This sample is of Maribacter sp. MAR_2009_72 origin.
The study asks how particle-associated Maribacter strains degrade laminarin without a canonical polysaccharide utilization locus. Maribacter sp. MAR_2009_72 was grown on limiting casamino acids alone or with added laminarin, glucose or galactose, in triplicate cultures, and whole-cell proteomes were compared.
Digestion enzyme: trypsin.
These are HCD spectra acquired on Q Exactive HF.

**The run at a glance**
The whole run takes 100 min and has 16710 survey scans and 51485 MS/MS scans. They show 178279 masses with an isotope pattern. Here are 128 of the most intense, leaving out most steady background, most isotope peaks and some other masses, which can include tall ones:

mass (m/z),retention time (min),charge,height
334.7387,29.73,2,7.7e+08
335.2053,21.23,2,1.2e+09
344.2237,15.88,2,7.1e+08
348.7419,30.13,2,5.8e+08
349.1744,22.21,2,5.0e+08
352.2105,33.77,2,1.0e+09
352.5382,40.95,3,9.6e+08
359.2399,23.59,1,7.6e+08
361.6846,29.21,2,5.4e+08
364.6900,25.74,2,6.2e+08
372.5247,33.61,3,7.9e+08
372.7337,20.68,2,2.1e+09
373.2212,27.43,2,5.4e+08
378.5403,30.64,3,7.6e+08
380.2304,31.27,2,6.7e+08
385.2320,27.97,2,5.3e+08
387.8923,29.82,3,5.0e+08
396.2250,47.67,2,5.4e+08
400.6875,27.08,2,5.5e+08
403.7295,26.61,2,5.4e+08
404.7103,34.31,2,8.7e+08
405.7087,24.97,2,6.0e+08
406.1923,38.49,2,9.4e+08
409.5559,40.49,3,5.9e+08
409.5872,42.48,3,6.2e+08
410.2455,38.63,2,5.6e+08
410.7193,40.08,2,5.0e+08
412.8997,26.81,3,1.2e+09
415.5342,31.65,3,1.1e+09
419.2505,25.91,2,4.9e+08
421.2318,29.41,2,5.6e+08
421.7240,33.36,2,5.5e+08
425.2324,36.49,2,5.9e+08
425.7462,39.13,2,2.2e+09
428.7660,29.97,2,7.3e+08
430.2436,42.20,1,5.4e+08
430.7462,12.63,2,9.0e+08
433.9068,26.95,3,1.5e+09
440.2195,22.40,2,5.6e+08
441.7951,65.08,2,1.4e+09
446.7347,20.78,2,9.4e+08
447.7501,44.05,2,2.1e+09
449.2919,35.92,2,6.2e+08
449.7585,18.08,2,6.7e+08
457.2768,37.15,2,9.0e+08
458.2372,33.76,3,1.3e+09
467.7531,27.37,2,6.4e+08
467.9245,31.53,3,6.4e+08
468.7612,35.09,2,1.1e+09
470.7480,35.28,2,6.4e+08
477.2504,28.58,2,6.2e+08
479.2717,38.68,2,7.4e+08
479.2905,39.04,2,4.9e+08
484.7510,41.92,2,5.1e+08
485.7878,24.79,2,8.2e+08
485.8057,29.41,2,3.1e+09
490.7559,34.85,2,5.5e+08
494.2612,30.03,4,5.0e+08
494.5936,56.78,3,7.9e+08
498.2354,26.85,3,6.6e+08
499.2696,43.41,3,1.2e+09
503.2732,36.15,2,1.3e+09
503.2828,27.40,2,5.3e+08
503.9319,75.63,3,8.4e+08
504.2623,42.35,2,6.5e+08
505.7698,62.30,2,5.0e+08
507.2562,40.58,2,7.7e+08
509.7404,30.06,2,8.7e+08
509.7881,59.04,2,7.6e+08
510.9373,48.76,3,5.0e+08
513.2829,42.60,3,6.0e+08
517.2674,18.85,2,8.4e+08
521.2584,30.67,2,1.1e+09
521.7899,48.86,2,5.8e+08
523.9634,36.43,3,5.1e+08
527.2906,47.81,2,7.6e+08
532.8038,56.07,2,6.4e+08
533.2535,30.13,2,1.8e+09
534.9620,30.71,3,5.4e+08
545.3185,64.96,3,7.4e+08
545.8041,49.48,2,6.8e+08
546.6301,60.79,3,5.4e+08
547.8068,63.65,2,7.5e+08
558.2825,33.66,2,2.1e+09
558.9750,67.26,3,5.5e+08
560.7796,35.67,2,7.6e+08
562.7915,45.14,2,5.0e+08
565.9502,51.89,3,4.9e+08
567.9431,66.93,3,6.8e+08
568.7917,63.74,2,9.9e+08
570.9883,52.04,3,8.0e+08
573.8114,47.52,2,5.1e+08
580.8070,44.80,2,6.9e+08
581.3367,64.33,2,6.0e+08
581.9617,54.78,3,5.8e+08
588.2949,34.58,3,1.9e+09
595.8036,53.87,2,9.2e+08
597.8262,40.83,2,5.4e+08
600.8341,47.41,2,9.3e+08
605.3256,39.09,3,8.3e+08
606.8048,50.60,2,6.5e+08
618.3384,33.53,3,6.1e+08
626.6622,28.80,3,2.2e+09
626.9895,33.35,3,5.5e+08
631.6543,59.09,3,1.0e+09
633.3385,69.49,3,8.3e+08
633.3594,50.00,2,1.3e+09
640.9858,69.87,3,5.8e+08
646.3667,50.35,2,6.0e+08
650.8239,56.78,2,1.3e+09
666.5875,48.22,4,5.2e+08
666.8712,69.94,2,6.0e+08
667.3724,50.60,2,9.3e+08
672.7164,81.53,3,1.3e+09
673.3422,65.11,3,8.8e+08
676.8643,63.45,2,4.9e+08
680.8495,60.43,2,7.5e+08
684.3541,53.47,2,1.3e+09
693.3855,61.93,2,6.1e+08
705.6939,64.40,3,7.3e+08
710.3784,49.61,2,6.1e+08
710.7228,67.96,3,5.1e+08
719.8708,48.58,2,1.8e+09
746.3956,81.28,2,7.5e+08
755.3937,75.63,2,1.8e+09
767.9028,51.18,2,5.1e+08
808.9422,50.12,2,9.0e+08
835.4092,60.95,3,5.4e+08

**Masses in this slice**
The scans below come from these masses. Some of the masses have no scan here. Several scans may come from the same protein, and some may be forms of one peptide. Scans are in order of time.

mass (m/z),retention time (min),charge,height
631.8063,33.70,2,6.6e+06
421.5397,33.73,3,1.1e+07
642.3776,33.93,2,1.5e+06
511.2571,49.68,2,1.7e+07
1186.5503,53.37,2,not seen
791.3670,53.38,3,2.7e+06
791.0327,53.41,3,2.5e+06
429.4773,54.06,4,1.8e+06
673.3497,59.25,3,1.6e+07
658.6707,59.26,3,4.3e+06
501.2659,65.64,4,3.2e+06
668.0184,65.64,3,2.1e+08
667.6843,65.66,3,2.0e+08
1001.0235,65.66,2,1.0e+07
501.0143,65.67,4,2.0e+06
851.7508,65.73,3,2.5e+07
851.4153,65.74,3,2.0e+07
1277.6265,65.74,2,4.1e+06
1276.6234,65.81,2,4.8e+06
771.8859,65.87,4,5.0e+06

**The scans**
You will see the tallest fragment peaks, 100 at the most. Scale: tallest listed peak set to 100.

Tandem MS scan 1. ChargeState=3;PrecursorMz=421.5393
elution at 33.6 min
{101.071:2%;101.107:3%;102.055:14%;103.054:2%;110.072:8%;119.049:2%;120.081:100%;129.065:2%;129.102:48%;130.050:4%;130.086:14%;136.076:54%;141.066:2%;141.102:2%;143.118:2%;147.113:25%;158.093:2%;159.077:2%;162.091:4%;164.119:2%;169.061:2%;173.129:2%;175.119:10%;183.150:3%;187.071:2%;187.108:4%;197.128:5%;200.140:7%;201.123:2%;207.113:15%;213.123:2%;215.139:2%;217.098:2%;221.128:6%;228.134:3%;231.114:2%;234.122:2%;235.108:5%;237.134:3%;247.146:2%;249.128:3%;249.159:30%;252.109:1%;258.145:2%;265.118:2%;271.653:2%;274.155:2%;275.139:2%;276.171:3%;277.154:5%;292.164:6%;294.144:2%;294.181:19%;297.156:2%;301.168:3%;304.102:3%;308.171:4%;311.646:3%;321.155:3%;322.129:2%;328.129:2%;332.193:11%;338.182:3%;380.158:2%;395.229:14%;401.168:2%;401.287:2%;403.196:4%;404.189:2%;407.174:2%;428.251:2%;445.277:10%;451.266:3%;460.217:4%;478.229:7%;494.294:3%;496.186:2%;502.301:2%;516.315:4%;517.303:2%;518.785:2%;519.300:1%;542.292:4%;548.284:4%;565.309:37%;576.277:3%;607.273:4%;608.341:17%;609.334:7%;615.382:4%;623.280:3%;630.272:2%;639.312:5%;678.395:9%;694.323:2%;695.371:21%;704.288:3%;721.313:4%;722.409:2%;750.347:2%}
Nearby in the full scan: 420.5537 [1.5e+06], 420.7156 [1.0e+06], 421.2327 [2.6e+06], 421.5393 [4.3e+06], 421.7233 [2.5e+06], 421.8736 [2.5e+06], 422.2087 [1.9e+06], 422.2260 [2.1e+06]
Fragment annotation: 147.11 y1 +K, 294.18 y2 +F, 395.23 y3 +T, 542.29 y4 +F, 271.65 y4++, 292.16 b2 +KY, 478.23 b4 +EG, 607.27 b5 +E, 721.31 b6 +N, 129.10 y1-H2O, 130.09 y1-NH3, 276.17 y2-H2O, 277.15 y2-NH3, 639.31 y5-NH3, 274.16 b2-H2O, 275.14 b2-NH3, 403.20 b3-H2O, 460.22 b4-H2O, 704.29 b6-NH3, 101.11 a1, 159.08 internal EG-CO, 169.06 internal EG-H2O, 187.07 internal EG, 102.06 imm E, 120.08 imm F, 136.08 imm Y
Sequences that fit: {"KYEGENFTFK": "99%"}
Probably mixed in: FSYLGQK (2+, m/z 421.72): 235.11 b2, 332.19 y3, 445.28 y4, 608.34 y5, 695.37 y6

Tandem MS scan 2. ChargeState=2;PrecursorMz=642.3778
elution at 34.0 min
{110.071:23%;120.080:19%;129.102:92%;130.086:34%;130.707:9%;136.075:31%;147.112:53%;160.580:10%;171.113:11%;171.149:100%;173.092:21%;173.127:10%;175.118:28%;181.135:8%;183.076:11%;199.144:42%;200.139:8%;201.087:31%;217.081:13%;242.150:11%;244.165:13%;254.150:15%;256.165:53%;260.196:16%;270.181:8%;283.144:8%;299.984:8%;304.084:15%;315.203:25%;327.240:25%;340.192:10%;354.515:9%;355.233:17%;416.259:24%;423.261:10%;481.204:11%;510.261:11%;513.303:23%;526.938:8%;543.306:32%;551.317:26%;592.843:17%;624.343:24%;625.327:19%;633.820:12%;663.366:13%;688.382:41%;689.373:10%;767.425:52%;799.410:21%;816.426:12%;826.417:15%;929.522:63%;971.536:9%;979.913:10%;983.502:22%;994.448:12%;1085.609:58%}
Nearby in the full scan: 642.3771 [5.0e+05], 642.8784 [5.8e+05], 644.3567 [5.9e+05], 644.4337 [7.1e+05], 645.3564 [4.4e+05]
Fragment annotation: 147.11 y1 +K, 260.20 y2 +L, 423.26 y3 +Y, 551.32 y5 +GA, 688.38 y6 +H, 929.52 y8 +LQ, 1085.61 y10 +GV, 543.31 y10++, 592.84 y11++ +V, 199.14 b2 +VV, 256.17 b3 +G, 355.23 b4 +V, 129.10 y1-H2O, 130.09 y1-NH3, 799.41 y7-NH3, 181.14 b2-H2O, 171.15 a2, 327.24 a4, 242.15 internal LQ, 270.18 internal GVL, 110.07 imm H, 136.08 imm Y
Sequences that fit: {"VVGVLQHGAYLK": "99%"}

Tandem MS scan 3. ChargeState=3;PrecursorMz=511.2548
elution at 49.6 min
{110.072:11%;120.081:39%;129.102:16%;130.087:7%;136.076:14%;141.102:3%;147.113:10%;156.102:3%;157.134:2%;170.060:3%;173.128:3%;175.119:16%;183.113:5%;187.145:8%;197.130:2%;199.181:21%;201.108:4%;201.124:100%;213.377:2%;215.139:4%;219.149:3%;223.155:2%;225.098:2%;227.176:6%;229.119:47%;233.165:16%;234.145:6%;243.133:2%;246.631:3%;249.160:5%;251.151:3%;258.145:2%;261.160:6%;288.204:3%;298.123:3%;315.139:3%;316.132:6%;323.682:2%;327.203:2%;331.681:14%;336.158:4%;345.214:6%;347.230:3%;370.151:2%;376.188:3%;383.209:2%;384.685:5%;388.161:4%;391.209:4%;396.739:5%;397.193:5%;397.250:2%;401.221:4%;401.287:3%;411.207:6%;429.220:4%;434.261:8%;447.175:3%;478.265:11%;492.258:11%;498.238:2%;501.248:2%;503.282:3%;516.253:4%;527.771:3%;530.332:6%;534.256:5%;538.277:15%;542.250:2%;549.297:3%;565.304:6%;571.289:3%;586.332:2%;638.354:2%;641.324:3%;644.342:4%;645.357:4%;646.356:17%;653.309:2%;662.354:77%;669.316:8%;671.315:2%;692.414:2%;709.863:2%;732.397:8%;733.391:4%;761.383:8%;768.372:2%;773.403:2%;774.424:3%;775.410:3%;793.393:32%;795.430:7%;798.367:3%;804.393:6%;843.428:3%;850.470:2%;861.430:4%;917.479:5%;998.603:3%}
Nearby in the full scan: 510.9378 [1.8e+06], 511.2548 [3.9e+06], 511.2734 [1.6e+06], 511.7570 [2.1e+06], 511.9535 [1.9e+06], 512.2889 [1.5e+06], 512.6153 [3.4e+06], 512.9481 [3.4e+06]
Fragment annotation: 175.12 y1 +R, 288.20 y2 +L, 401.29 y3 +I, 530.33 y4 +E, 645.36 y5 +D, 861.43 y7 +ES, 391.21 b3 +RAY, 538.28 b4 +F, 669.32 b5 +M, 798.37 b6 +E, 843.43 y7-H2O, 641.32 a5, 120.08 imm F, 136.08 imm Y, 646.36 y5 13C
Sequences that fit: {"RAYFMESDEILR as its M+2 isotope": "99%"}

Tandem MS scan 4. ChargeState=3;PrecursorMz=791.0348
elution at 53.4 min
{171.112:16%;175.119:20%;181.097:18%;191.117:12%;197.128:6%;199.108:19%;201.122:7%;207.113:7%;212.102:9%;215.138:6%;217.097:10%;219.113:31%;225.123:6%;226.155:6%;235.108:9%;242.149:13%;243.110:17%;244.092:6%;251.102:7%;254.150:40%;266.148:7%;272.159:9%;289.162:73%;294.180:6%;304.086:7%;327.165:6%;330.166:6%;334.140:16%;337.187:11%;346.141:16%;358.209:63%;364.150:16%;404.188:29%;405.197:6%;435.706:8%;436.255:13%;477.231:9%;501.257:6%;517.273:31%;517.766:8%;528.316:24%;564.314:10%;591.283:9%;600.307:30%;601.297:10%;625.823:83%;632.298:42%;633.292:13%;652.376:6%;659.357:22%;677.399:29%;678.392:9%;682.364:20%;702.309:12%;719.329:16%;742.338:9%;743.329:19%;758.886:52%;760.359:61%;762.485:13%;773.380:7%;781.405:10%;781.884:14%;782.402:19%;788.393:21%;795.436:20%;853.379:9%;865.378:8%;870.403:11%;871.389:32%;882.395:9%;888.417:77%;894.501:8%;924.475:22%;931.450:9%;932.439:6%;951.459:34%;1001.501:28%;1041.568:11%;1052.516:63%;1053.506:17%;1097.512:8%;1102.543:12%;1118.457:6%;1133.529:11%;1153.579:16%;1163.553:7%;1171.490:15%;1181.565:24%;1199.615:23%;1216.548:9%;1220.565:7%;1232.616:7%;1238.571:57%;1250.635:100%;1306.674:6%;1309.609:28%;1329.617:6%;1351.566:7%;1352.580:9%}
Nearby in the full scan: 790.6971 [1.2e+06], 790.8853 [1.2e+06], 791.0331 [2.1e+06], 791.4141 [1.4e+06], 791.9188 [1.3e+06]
Fragment annotation: 175.12 y1 +R, 289.16 y2 +N, 404.19 y3 +D, 517.27 y4 +I, 632.30 y5 +D, 760.36 y6 +Q, 888.42 y7 +Q, 1001.50 y8 +L, 501.26 y8++, 1102.54 y9 +T, 1199.62 y10 +P, 600.31 y10++, 235.11 b2 +FS, 364.15 b3 +E, 477.23 b4 +L, 591.28 b5 +N, 719.33 b6 +Q, 882.40 b7 +Y, 1171.49 b10 +SSD, 742.34 y6-H2O, 743.33 y6-NH3, 870.40 y7-H2O, 871.39 y7-NH3, 435.71 y7-H2O++, 217.10 b2-H2O, 346.14 b3-H2O, 702.31 b6-NH3, 865.38 b7-NH3, 1351.57 b12-H2O, 1352.58 b12-NH3, 207.11 a2, 330.17 internal SEL
Sequences that fit: {"FSELNQYSSDPTLQQDIDNR as its M+1 isotope": "99%"}

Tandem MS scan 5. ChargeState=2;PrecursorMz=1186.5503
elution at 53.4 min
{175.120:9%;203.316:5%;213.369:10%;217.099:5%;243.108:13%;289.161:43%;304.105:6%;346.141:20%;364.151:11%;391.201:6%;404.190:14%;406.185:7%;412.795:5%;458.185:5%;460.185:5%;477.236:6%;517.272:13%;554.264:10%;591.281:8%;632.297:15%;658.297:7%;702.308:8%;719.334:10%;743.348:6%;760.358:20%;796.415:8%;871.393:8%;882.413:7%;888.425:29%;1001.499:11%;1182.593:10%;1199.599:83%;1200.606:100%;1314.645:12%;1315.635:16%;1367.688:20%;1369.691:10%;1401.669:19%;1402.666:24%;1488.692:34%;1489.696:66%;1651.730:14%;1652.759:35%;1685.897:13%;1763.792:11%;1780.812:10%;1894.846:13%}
Fragment annotation: 175.12 y1 +R, 289.16 y2 +N, 404.19 y3 +D, 517.27 y4 +I, 632.30 y5 +D, 760.36 y6 +Q, 888.43 y7 +Q, 1001.50 y8 +L, 1199.60 y10 +PT, 1314.65 y11 +D, 1401.67 y12 +S, 1488.69 y13 +S, 1651.73 y14 +Y, 364.15 b3 +FSE, 477.24 b4 +L, 591.28 b5 +N, 719.33 b6 +Q, 882.41 b7 +Y, 871.39 y7-NH3, 1182.59 y10-NH3, 217.10 b2-H2O, 346.14 b3-H2O, 702.31 b6-NH3, 243.11 internal NQ, 1200.61 y10 13C, 1402.67 y12 13C, 1489.70 y13 13C
Sequences that fit: {"FSELNQYSSDPTLQQDIDNR as its M+2 isotope": "98%"}

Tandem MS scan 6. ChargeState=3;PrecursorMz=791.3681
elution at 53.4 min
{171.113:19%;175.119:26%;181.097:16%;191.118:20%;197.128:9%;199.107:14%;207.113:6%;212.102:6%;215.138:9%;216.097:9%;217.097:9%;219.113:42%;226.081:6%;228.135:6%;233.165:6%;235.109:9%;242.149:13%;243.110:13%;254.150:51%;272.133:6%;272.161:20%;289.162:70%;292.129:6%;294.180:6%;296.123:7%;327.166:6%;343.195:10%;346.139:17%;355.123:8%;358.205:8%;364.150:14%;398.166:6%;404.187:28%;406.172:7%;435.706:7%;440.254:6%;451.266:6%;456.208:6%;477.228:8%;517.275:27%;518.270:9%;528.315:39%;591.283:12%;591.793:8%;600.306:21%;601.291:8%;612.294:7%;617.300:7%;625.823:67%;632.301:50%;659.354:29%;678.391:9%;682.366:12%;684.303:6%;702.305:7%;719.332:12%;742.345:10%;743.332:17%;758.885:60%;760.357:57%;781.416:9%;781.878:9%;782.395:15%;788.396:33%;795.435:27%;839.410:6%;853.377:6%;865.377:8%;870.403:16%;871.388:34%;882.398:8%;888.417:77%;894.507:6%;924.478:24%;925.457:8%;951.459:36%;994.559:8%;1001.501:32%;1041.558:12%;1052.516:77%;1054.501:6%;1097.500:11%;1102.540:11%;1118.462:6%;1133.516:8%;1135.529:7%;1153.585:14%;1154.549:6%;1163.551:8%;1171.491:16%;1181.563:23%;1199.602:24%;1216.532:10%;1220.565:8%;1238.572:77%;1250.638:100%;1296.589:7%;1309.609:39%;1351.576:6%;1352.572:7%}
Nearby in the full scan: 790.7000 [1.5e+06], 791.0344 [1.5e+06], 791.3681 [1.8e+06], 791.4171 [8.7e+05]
Fragment annotation: 175.12 y1 +R, 289.16 y2 +N, 404.19 y3 +D, 517.28 y4 +I, 632.30 y5 +D, 760.36 y6 +Q, 888.42 y7 +Q, 1001.50 y8 +L, 1102.54 y9 +T, 1199.60 y10 +P, 600.31 y10++, 235.11 b2 +FS, 364.15 b3 +E, 477.23 b4 +L, 591.28 b5 +N, 719.33 b6 +Q, 882.40 b7 +Y, 1171.49 b10 +SSD, 272.13 y2-NH3, 742.35 y6-H2O, 743.33 y6-NH3, 870.40 y7-H2O, 871.39 y7-NH3, 435.71 y7-H2O++, 591.79 y10-NH3++, 217.10 b2-H2O, 346.14 b3-H2O, 702.31 b6-NH3, 865.38 b7-NH3, 1351.58 b12-H2O, 1352.57 b12-NH3, 207.11 a2, 343.20 internal TLQ, 406.17 internal NQY, 440.25 internal PTLQ
Sequences that fit: {"FSELNQYSSDPTLQQDIDNR as its M+2 isotope": "99%"}

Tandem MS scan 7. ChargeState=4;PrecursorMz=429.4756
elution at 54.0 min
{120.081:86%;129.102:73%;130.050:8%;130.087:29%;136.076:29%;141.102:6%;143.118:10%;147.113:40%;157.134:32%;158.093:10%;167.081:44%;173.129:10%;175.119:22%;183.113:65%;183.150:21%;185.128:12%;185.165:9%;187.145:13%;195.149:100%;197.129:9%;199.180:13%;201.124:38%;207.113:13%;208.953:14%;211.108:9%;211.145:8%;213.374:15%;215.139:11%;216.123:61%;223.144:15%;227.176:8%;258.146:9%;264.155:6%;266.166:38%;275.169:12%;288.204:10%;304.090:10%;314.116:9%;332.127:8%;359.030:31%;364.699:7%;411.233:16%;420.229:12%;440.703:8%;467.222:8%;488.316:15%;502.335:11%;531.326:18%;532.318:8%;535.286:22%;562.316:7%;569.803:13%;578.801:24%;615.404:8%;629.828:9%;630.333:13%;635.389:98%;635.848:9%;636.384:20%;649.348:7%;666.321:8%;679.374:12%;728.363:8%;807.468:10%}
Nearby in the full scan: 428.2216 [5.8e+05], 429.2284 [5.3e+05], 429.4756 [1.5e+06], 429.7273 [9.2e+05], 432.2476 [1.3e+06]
Fragment annotation: 147.11 y1 +K, 275.17 y2 +Q, 679.37 y5 +FKE, 807.47 y6 +K, 535.29 y8++ +FD, 578.80 y9++ +S, 332.13 b3 +EMA, 129.10 y1-H2O, 130.09 y1-NH3, 258.15 y2-NH3, 569.80 y9-H2O++, 314.12 b3-H2O, 120.08 imm F
Sequences that fit: {"EMALLSFDKFKEQK as its M+1 isotope": "99%"}

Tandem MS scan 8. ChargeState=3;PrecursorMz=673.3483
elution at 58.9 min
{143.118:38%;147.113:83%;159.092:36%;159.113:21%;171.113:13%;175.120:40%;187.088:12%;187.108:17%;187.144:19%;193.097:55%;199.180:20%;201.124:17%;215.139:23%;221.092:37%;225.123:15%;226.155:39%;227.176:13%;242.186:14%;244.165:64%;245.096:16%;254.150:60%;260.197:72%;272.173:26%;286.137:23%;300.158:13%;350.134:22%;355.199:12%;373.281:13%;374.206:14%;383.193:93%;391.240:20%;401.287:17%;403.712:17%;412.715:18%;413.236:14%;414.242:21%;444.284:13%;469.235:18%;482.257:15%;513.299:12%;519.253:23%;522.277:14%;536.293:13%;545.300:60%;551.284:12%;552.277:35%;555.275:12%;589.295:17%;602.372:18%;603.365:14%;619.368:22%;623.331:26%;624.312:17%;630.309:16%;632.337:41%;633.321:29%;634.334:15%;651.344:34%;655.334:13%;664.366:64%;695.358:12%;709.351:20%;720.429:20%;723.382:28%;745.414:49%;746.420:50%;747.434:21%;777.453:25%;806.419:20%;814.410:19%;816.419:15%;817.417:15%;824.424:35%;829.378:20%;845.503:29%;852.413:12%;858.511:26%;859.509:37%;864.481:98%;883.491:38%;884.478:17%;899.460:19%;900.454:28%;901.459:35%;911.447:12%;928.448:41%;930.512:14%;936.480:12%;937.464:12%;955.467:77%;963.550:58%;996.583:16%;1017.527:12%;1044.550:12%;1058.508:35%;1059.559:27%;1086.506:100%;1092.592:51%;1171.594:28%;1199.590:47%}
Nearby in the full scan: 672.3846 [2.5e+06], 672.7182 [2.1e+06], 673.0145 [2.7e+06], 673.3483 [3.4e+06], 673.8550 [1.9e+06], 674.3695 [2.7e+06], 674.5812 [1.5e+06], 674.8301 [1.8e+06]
Fragment annotation: 147.11 y1 +K, 260.20 y2 +L, 373.28 y3 +I, 187.14 y3++, 845.50 y7, 545.30 y9++ +PM[Oxidation], 187.11 b2 +VS, 552.28 b5 +LHD, 651.34 b6 +V, 814.41 b7 +Y, 928.45 b8 +N, 242.19 y2-H2O, 414.24 y7-H2O++, 513.30 y9-CH4SO++, 536.29 y9-H2O++, 159.11 a2, 900.45 a8, 901.46 a8 13C
Sequences that fit: {"VSLHDVYNPM[Oxidation]TEELILK as its M+1 isotope": "99%"}

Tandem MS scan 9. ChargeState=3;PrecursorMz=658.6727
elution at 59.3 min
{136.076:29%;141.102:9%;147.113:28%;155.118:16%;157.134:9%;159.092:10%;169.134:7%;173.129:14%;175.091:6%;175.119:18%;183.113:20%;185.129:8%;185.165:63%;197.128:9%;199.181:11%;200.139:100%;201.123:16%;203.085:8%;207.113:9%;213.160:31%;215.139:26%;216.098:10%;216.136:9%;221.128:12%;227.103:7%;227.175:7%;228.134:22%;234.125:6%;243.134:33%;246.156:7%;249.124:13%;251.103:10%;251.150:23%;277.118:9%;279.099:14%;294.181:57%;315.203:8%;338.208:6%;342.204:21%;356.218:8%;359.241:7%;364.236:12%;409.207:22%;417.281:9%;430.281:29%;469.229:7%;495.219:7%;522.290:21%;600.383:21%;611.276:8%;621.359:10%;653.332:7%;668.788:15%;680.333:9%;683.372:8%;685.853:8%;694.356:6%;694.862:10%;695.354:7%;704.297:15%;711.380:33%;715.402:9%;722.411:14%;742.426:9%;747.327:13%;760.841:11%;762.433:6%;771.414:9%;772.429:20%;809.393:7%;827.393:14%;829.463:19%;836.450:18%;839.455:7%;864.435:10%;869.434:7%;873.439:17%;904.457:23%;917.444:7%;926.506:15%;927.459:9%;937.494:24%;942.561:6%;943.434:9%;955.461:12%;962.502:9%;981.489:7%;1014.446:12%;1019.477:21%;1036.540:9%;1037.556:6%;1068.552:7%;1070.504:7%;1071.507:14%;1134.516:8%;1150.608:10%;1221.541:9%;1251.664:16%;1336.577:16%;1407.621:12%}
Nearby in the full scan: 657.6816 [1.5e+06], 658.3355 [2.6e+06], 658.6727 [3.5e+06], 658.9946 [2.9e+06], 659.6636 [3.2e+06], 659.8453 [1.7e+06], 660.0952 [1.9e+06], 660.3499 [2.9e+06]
Fragment annotation: 147.11 y1 +K, 294.18 y2 +F, 409.21 y3 +D, 522.29 y4 +I, 621.36 y5 +V, 722.41 y6 +T, 836.45 y7 +N, 937.49 y8 +T, 1150.61 y10 +NV, 1251.66 y11 +T, 694.86 y12++ +H, 873.44 y15++ +EDL, 228.13 b2 +NL, 685.85 y12-H2O++, 864.44 y15-H2O++, 1019.48 b9-NH3, 200.14 a2, 495.22 internal EDLH
Sequences that fit: {"NLEDLHTNVTNTVIDFK as its M+1 isotope": "99%"}

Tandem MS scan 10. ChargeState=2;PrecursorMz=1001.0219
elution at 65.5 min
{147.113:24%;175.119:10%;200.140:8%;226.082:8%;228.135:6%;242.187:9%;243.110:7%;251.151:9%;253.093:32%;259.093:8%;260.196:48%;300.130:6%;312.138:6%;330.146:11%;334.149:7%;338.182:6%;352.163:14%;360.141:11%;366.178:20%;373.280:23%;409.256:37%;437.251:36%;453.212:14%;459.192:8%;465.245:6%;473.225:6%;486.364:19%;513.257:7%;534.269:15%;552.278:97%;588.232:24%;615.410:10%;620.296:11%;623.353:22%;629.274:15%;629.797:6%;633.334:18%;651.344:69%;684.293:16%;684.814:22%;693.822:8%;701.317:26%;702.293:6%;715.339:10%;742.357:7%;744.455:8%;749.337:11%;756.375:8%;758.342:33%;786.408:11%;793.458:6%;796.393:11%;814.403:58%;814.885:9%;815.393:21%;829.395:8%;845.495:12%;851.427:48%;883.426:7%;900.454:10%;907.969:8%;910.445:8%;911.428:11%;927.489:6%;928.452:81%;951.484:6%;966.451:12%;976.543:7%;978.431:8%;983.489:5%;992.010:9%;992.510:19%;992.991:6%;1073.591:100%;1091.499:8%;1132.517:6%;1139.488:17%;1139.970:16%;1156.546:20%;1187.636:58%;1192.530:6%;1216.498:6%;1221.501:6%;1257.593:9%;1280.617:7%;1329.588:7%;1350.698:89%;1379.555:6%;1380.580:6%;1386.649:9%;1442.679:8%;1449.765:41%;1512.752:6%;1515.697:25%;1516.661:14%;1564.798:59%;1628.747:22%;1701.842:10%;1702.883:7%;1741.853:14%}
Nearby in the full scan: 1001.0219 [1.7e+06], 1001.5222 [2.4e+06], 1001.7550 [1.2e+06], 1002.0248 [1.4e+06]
Fragment annotation: 147.11 y1 +K, 260.20 y2 +L, 373.28 y3 +I, 486.36 y4 +L, 615.41 y5 +E, 744.46 y6 +E, 845.50 y7 +T, 976.54 y8 +M, 1073.59 y9 +P, 1187.64 y10 +N, 1350.70 y11 +Y, 1449.77 y12 +V, 1564.80 y13 +D, 1701.84 y14 +H, 851.43 y14++, 907.97 y15++ +L, 951.48 y16++ +S, 437.25 b4, 552.28 b5 +D, 651.34 b6 +V, 814.40 b7 +Y, 928.45 b8 +N, 513.26 b9++ +P, 1156.55 b10 +M, 1257.59 b11 +T, 1386.65 b12 +E, 693.82 b12++, 1515.70 b13 +E, 758.34 b13++, 1628.75 b14 +L, 814.89 b14++, 1741.85 b15 +I, 242.19 y2-H2O, 534.27 b5-H2O, 633.33 b6-H2O, 796.39 b7-H2O, 910.45 b8-H2O, 911.43 b8-NH3, 620.30 b11-H2O++, 684.81 b12-H2O++, 749.34 b13-H2O++, 409.26 a4, 623.35 a6, 900.45 a8, 992.01 parent-H2O++, 992.51 parent-NH3++, 251.15 internal LH, 253.09 internal HD, 259.09 internal EE, 312.14 internal PMT-H2O, 330.15 internal PMT, 338.18 internal SLH, 352.16 internal HDV, 360.14 internal TEE, 366.18 internal LHD, 453.21 internal SLHD, 459.19 internal PMTE, 465.25 internal LHDV, 473.23 internal TEEL, 588.23 internal PMTEE, 701.32 internal PMTEEL
Sequences that fit: {"VSLHDVYNPMTEELILK": "99%"}

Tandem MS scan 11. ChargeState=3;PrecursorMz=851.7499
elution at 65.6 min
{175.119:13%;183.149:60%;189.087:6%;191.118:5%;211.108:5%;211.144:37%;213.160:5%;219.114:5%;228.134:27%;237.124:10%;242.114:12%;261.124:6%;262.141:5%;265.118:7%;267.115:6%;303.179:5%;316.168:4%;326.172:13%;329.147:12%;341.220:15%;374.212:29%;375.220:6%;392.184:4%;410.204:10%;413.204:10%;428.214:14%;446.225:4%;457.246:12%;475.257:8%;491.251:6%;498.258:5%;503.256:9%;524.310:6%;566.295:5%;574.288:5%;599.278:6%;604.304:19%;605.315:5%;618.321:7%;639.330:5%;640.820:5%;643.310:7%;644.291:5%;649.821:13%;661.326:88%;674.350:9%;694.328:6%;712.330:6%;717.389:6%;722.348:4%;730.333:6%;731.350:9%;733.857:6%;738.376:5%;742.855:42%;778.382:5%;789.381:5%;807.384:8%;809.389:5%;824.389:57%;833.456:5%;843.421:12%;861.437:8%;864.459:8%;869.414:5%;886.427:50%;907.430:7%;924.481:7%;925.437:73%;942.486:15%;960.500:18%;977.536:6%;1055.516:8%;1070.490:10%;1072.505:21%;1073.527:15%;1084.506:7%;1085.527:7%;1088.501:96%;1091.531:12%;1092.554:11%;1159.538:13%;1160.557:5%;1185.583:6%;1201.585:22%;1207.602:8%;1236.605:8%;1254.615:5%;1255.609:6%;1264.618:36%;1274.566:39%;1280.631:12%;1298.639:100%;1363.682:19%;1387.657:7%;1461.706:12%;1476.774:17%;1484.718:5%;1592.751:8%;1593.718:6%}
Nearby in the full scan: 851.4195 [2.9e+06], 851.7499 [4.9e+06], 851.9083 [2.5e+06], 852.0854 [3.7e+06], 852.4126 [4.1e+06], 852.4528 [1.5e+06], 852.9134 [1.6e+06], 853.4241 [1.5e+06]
Fragment annotation: 175.12 y1 +R, 303.18 y2 +Q, 374.21 y3 +A, 503.26 y4 +E, 604.30 y5 +T, 824.39 y7 +YG, 925.44 y8 +T, 1088.50 y9 +Y, 1201.59 y10 +I, 1298.64 y11 +P, 649.82 y11++, 1461.71 y12 +Y, 731.35 y12++, 1592.75 y13 +M, 189.09 b2 +ST, 446.23 b5 +ASV, 574.29 b6 +Q, 661.33 b7 +S, 861.44 b9 +SL, 960.50 b10 +V, 1091.53 b11 +M, 1254.62 b12 +Y, 907.43 y8-H2O, 1070.49 y9-H2O, 1280.63 y11-H2O, 640.82 y11-H2O++, 722.35 y12-H2O++, 242.11 b3-H2O, 329.15 b4-H2O, 428.21 b5-H2O, 643.31 b7-H2O, 644.29 b7-NH3, 730.33 b8-H2O, 843.42 b9-H2O, 942.49 b10-H2O, 1073.53 b11-H2O, 1236.61 b12-H2O, 183.15 internal PI-CO, 211.14 internal PI, 213.16 internal LV, 228.13 internal VQ, 237.12 internal YT-CO, 261.12 internal YP, 265.12 internal YT, 475.26 internal PIYT, 1255.61 b12 13C
Sequences that fit: {"STASVQSSLVMYPIYTYGTEAQR as its M+1 isotope": "99%"}

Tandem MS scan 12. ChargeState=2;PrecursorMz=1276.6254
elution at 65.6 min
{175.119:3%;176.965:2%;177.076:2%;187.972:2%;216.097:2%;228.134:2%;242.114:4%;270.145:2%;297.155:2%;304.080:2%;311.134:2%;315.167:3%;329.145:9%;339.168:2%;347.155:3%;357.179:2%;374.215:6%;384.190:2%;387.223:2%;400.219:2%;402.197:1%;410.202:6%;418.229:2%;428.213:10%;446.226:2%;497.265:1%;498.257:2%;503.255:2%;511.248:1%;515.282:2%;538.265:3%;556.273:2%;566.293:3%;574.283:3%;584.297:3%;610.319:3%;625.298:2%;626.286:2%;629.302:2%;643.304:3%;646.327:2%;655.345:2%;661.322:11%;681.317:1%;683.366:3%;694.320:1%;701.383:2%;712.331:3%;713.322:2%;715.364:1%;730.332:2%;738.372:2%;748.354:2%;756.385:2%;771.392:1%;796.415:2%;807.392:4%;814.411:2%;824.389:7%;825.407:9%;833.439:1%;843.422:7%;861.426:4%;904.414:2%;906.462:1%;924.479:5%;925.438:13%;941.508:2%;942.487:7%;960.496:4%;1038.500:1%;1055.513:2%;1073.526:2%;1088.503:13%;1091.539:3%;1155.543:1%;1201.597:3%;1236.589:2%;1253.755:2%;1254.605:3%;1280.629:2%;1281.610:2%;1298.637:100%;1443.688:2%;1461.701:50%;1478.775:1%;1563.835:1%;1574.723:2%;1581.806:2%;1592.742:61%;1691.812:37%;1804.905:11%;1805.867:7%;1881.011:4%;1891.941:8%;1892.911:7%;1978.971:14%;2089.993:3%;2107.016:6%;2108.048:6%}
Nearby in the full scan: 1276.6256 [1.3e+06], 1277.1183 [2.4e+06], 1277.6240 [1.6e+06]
Fragment annotation: 175.12 y1 +R, 374.22 y3 +AQ, 503.26 y4 +E, 824.39 y7 +YGT, 925.44 y8 +T, 1088.50 y9 +Y, 1201.60 y10 +I, 1298.64 y11 +P, 1461.70 y12 +Y, 1592.74 y13 +M, 1691.81 y14 +V, 1804.91 y15 +L, 1978.97 y17 +SS, 2107.02 y18 +Q, 347.16 b4, 446.23 b5 +V, 574.28 b6 +Q, 661.32 b7 +S, 748.35 b8 +S, 861.43 b9 +L, 960.50 b10 +V, 1091.54 b11 +M, 1254.61 b12 +Y, 1280.63 y11-H2O, 1281.61 y11-NH3, 1443.69 y12-H2O, 1574.72 y13-H2O, 2089.99 y18-NH3, 242.11 b3-H2O, 329.15 b4-H2O, 428.21 b5-H2O, 556.27 b6-H2O, 643.30 b7-H2O, 730.33 b8-H2O, 843.42 b9-H2O, 942.49 b10-H2O, 1073.53 b11-H2O, 1236.59 b12-H2O, 418.23 a5, 833.44 a9, 216.10 internal QS, 228.13 internal VQ, 297.16 internal SVQ-H2O, 315.17 internal SVQ, 387.22 internal SSLV, 402.20 internal SVQS
Sequences that fit: {"STASVQSSLVMYPIYTYGTEAQR": "99%"}

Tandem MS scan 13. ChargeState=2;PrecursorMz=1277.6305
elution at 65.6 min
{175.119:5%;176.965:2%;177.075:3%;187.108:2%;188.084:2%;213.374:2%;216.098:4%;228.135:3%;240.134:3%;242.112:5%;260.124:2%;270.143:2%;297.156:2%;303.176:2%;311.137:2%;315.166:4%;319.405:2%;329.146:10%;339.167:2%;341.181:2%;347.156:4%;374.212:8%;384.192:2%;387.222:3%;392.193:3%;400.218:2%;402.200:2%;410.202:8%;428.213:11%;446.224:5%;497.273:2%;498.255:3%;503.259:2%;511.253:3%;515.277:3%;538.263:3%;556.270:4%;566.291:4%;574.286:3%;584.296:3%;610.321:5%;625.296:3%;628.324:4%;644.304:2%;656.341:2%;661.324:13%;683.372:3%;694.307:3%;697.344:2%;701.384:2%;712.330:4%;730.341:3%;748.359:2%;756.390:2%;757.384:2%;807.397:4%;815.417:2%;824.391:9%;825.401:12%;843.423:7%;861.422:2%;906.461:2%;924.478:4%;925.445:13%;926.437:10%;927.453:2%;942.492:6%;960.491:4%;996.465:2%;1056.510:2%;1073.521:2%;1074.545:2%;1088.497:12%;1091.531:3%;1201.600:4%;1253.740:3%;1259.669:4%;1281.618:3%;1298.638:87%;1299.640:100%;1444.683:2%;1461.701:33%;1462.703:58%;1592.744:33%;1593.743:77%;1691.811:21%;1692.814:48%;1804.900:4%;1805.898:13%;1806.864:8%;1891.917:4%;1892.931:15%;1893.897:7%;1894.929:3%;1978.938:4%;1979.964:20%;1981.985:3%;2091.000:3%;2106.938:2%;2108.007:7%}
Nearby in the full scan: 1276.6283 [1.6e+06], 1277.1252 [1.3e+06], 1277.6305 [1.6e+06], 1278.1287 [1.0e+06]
Fragment annotation: 175.12 y1 +R, 303.18 y2 +Q, 374.21 y3 +A, 503.26 y4 +E, 824.39 y7 +YGT, 925.45 y8 +T, 1088.50 y9 +Y, 1201.60 y10 +I, 1298.64 y11 +P, 1461.70 y12 +Y, 1592.74 y13 +M, 1691.81 y14 +V, 1804.90 y15 +L, 1978.94 y17 +SS, 260.12 b3 +STA, 347.16 b4 +S, 446.22 b5 +V, 574.29 b6 +Q, 661.32 b7 +S, 748.36 b8 +S, 861.42 b9 +L, 960.49 b10 +V, 1091.53 b11 +M, 1891.92 b17, 644.30 y6-NH3, 1281.62 y11-NH3, 1444.68 y12-NH3, 242.11 b3-H2O, 329.15 b4-H2O, 428.21 b5-H2O, 556.27 b6-H2O, 730.34 b8-H2O, 843.42 b9-H2O, 942.49 b10-H2O, 1073.52 b11-H2O, 297.16 internal SVQ-H2O, 315.17 internal SVQ, 387.22 internal SSLV, 402.20 internal SVQS, 825.40 y7 13C, 1299.64 y11 13C, 1462.70 y12 13C, 1593.74 y13 13C, 1692.81 y14 13C, 1805.90 y15 13C, 1892.93 b17 13C
Sequences that fit: {"STASVQSSLVMYPIYTYGTEAQR as its M+2 isotope": "99%"}

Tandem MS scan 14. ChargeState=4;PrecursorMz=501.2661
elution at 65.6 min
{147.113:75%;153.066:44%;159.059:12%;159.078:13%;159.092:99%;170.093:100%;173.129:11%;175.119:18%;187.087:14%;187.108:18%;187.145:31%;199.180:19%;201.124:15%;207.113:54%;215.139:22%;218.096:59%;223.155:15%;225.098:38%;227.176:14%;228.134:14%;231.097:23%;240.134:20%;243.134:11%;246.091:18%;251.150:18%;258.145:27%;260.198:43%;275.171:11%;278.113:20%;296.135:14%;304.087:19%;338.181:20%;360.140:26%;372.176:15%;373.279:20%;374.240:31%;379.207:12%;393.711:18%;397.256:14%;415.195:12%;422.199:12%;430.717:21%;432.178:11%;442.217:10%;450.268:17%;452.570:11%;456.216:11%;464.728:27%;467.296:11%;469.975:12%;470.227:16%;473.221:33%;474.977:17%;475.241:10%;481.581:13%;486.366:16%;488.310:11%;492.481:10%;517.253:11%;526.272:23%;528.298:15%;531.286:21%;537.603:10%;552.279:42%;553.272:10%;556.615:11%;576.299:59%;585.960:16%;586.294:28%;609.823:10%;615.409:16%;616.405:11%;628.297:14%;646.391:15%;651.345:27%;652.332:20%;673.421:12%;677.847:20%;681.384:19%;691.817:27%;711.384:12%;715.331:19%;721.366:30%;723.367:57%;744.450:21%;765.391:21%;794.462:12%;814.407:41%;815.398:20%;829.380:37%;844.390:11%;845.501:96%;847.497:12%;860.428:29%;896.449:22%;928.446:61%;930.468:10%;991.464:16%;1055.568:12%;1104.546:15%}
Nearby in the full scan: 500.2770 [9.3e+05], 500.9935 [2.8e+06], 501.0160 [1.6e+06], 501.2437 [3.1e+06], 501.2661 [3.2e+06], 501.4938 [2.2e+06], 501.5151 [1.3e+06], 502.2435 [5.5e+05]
Fragment annotation: 147.11 y1 +K, 260.20 y2 +L, 373.28 y3 +I, 187.15 y3++, 486.37 y4 +L, 615.41 y5 +E, 744.45 y6 +E, 845.50 y7 +T, 187.11 b2 +VS, 552.28 b5 +LHD, 651.35 b6 +V, 814.41 b7 +Y, 928.45 b8 +N, 464.73 b8++, 1055.57 y9-H2O, 528.30 y9-H2O++, 456.22 b8-NH3++, 338.18 internal SLH, 360.14 internal TEE, 372.18 internal EEL
Sequences that fit: {"VSLHDVYNPMTEELILK as its M+1 isotope": "99%"}

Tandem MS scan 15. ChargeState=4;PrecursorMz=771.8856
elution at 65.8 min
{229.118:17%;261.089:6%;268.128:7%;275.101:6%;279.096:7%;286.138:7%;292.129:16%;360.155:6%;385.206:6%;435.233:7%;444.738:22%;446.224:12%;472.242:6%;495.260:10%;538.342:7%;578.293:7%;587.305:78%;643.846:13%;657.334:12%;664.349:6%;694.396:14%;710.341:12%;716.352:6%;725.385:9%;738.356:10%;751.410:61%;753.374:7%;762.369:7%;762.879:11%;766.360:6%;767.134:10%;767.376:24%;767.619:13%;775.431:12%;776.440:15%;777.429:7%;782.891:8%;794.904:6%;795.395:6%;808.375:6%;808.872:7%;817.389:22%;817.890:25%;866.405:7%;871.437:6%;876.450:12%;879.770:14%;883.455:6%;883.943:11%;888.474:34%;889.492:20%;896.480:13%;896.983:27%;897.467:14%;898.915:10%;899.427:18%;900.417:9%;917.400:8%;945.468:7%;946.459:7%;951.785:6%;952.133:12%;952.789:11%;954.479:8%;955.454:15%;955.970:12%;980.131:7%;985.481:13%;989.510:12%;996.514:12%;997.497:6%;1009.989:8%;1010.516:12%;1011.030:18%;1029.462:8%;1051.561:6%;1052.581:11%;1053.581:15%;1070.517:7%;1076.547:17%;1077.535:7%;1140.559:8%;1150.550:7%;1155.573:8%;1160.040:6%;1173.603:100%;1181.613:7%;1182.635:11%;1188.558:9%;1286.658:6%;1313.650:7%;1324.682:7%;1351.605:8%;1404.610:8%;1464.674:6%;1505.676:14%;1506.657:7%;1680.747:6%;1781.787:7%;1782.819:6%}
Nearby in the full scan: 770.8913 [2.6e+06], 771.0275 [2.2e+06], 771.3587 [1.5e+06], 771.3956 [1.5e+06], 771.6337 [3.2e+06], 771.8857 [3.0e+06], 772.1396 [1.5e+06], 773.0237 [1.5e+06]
Fragment annotation: nothing assigned
Sequences that fit: none found

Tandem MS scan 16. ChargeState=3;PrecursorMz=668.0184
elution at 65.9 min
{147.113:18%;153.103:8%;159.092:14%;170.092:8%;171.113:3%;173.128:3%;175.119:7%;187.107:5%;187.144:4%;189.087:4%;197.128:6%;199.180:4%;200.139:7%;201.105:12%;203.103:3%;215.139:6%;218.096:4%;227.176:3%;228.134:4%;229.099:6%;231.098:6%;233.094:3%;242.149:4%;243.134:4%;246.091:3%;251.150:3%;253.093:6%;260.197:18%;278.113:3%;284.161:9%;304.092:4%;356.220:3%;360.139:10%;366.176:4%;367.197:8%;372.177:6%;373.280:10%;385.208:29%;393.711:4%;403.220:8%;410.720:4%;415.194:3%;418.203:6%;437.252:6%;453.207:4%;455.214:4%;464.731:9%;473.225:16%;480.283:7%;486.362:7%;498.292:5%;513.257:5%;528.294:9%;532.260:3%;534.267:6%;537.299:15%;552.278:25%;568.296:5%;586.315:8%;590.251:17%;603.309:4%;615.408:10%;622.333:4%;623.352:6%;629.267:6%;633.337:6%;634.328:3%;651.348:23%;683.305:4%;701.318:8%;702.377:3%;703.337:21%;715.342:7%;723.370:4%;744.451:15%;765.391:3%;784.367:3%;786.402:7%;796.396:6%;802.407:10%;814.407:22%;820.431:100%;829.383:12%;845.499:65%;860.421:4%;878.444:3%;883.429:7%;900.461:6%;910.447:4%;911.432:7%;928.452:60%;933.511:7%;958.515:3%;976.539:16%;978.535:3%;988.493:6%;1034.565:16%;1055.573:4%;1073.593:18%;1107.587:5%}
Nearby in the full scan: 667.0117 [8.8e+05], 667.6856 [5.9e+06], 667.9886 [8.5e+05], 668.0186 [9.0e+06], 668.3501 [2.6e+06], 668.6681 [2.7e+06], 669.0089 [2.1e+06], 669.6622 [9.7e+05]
Fragment annotation: 147.11 y1 +K, 260.20 y2 +L, 373.28 y3 +I, 187.14 y3++, 486.36 y4 +L, 615.41 y5 +E, 744.45 y6 +E, 845.50 y7 +T, 976.54 y8 +M, 1073.59 y9 +P, 537.30 y9++, 187.11 b2 +VS, 437.25 b4 +LH, 552.28 b5 +D, 651.35 b6 +V, 814.41 b7 +Y, 928.45 b8 +N, 464.73 b8++, 513.26 b9++ +P, 1055.57 y9-H2O, 528.29 y9-H2O++, 534.27 b5-H2O, 633.34 b6-H2O, 796.40 b7-H2O, 910.45 b8-H2O, 911.43 b8-NH3, 623.35 a6, 900.46 a8, 199.18 internal LI-CO, 201.11 internal PM-CO, 203.10 internal TE-CO, 215.14 internal EL-CO, 227.18 internal LI, 229.10 internal PM, 231.10 internal TE, 233.09 internal MT, 243.13 internal EL, 251.15 internal LH, 253.09 internal HD, 278.11 internal YN, 356.22 internal ELI, 360.14 internal TEE, 366.18 internal LHD, 372.18 internal EEL, 453.21 internal SLHD, 473.23 internal TEEL, 701.32 internal PMTEEL
Sequences that fit: {"VSLHDVYNPMTEELILK as its M+1 isotope": "99%"}

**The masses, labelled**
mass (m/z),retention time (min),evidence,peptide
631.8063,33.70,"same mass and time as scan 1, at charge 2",KYEGENFTFK
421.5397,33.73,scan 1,KYEGENFTFK
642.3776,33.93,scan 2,VVGVLQHGAYLK
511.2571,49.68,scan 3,RAYFMESDEILR as its M+2 isotope
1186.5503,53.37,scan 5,FSELNQYSSDPTLQQDIDNR as its M+2 isotope
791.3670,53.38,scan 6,FSELNQYSSDPTLQQDIDNR as its M+2 isotope
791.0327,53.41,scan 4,FSELNQYSSDPTLQQDIDNR as its M+1 isotope
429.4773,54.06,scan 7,EMALLSFDKFKEQK as its M+1 isotope
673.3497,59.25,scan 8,VSLHDVYNPM[Oxidation]TEELILK as its M+1 isotope
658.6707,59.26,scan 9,NLEDLHTNVTNTVIDFK as its M+1 isotope
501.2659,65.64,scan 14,VSLHDVYNPMTEELILK as its M+1 isotope
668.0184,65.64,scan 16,VSLHDVYNPMTEELILK as its M+1 isotope
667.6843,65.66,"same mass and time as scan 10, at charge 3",VSLHDVYNPMTEELILK
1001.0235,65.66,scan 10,VSLHDVYNPMTEELILK
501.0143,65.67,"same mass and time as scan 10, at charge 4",VSLHDVYNPMTEELILK
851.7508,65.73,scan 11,STASVQSSLVMYPIYTYGTEAQR as its M+1 isotope
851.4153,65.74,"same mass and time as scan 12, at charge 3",STASVQSSLVMYPIYTYGTEAQR
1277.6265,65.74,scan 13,STASVQSSLVMYPIYTYGTEAQR as its M+2 isotope
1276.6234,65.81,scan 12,STASVQSSLVMYPIYTYGTEAQR
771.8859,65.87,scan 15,unassigned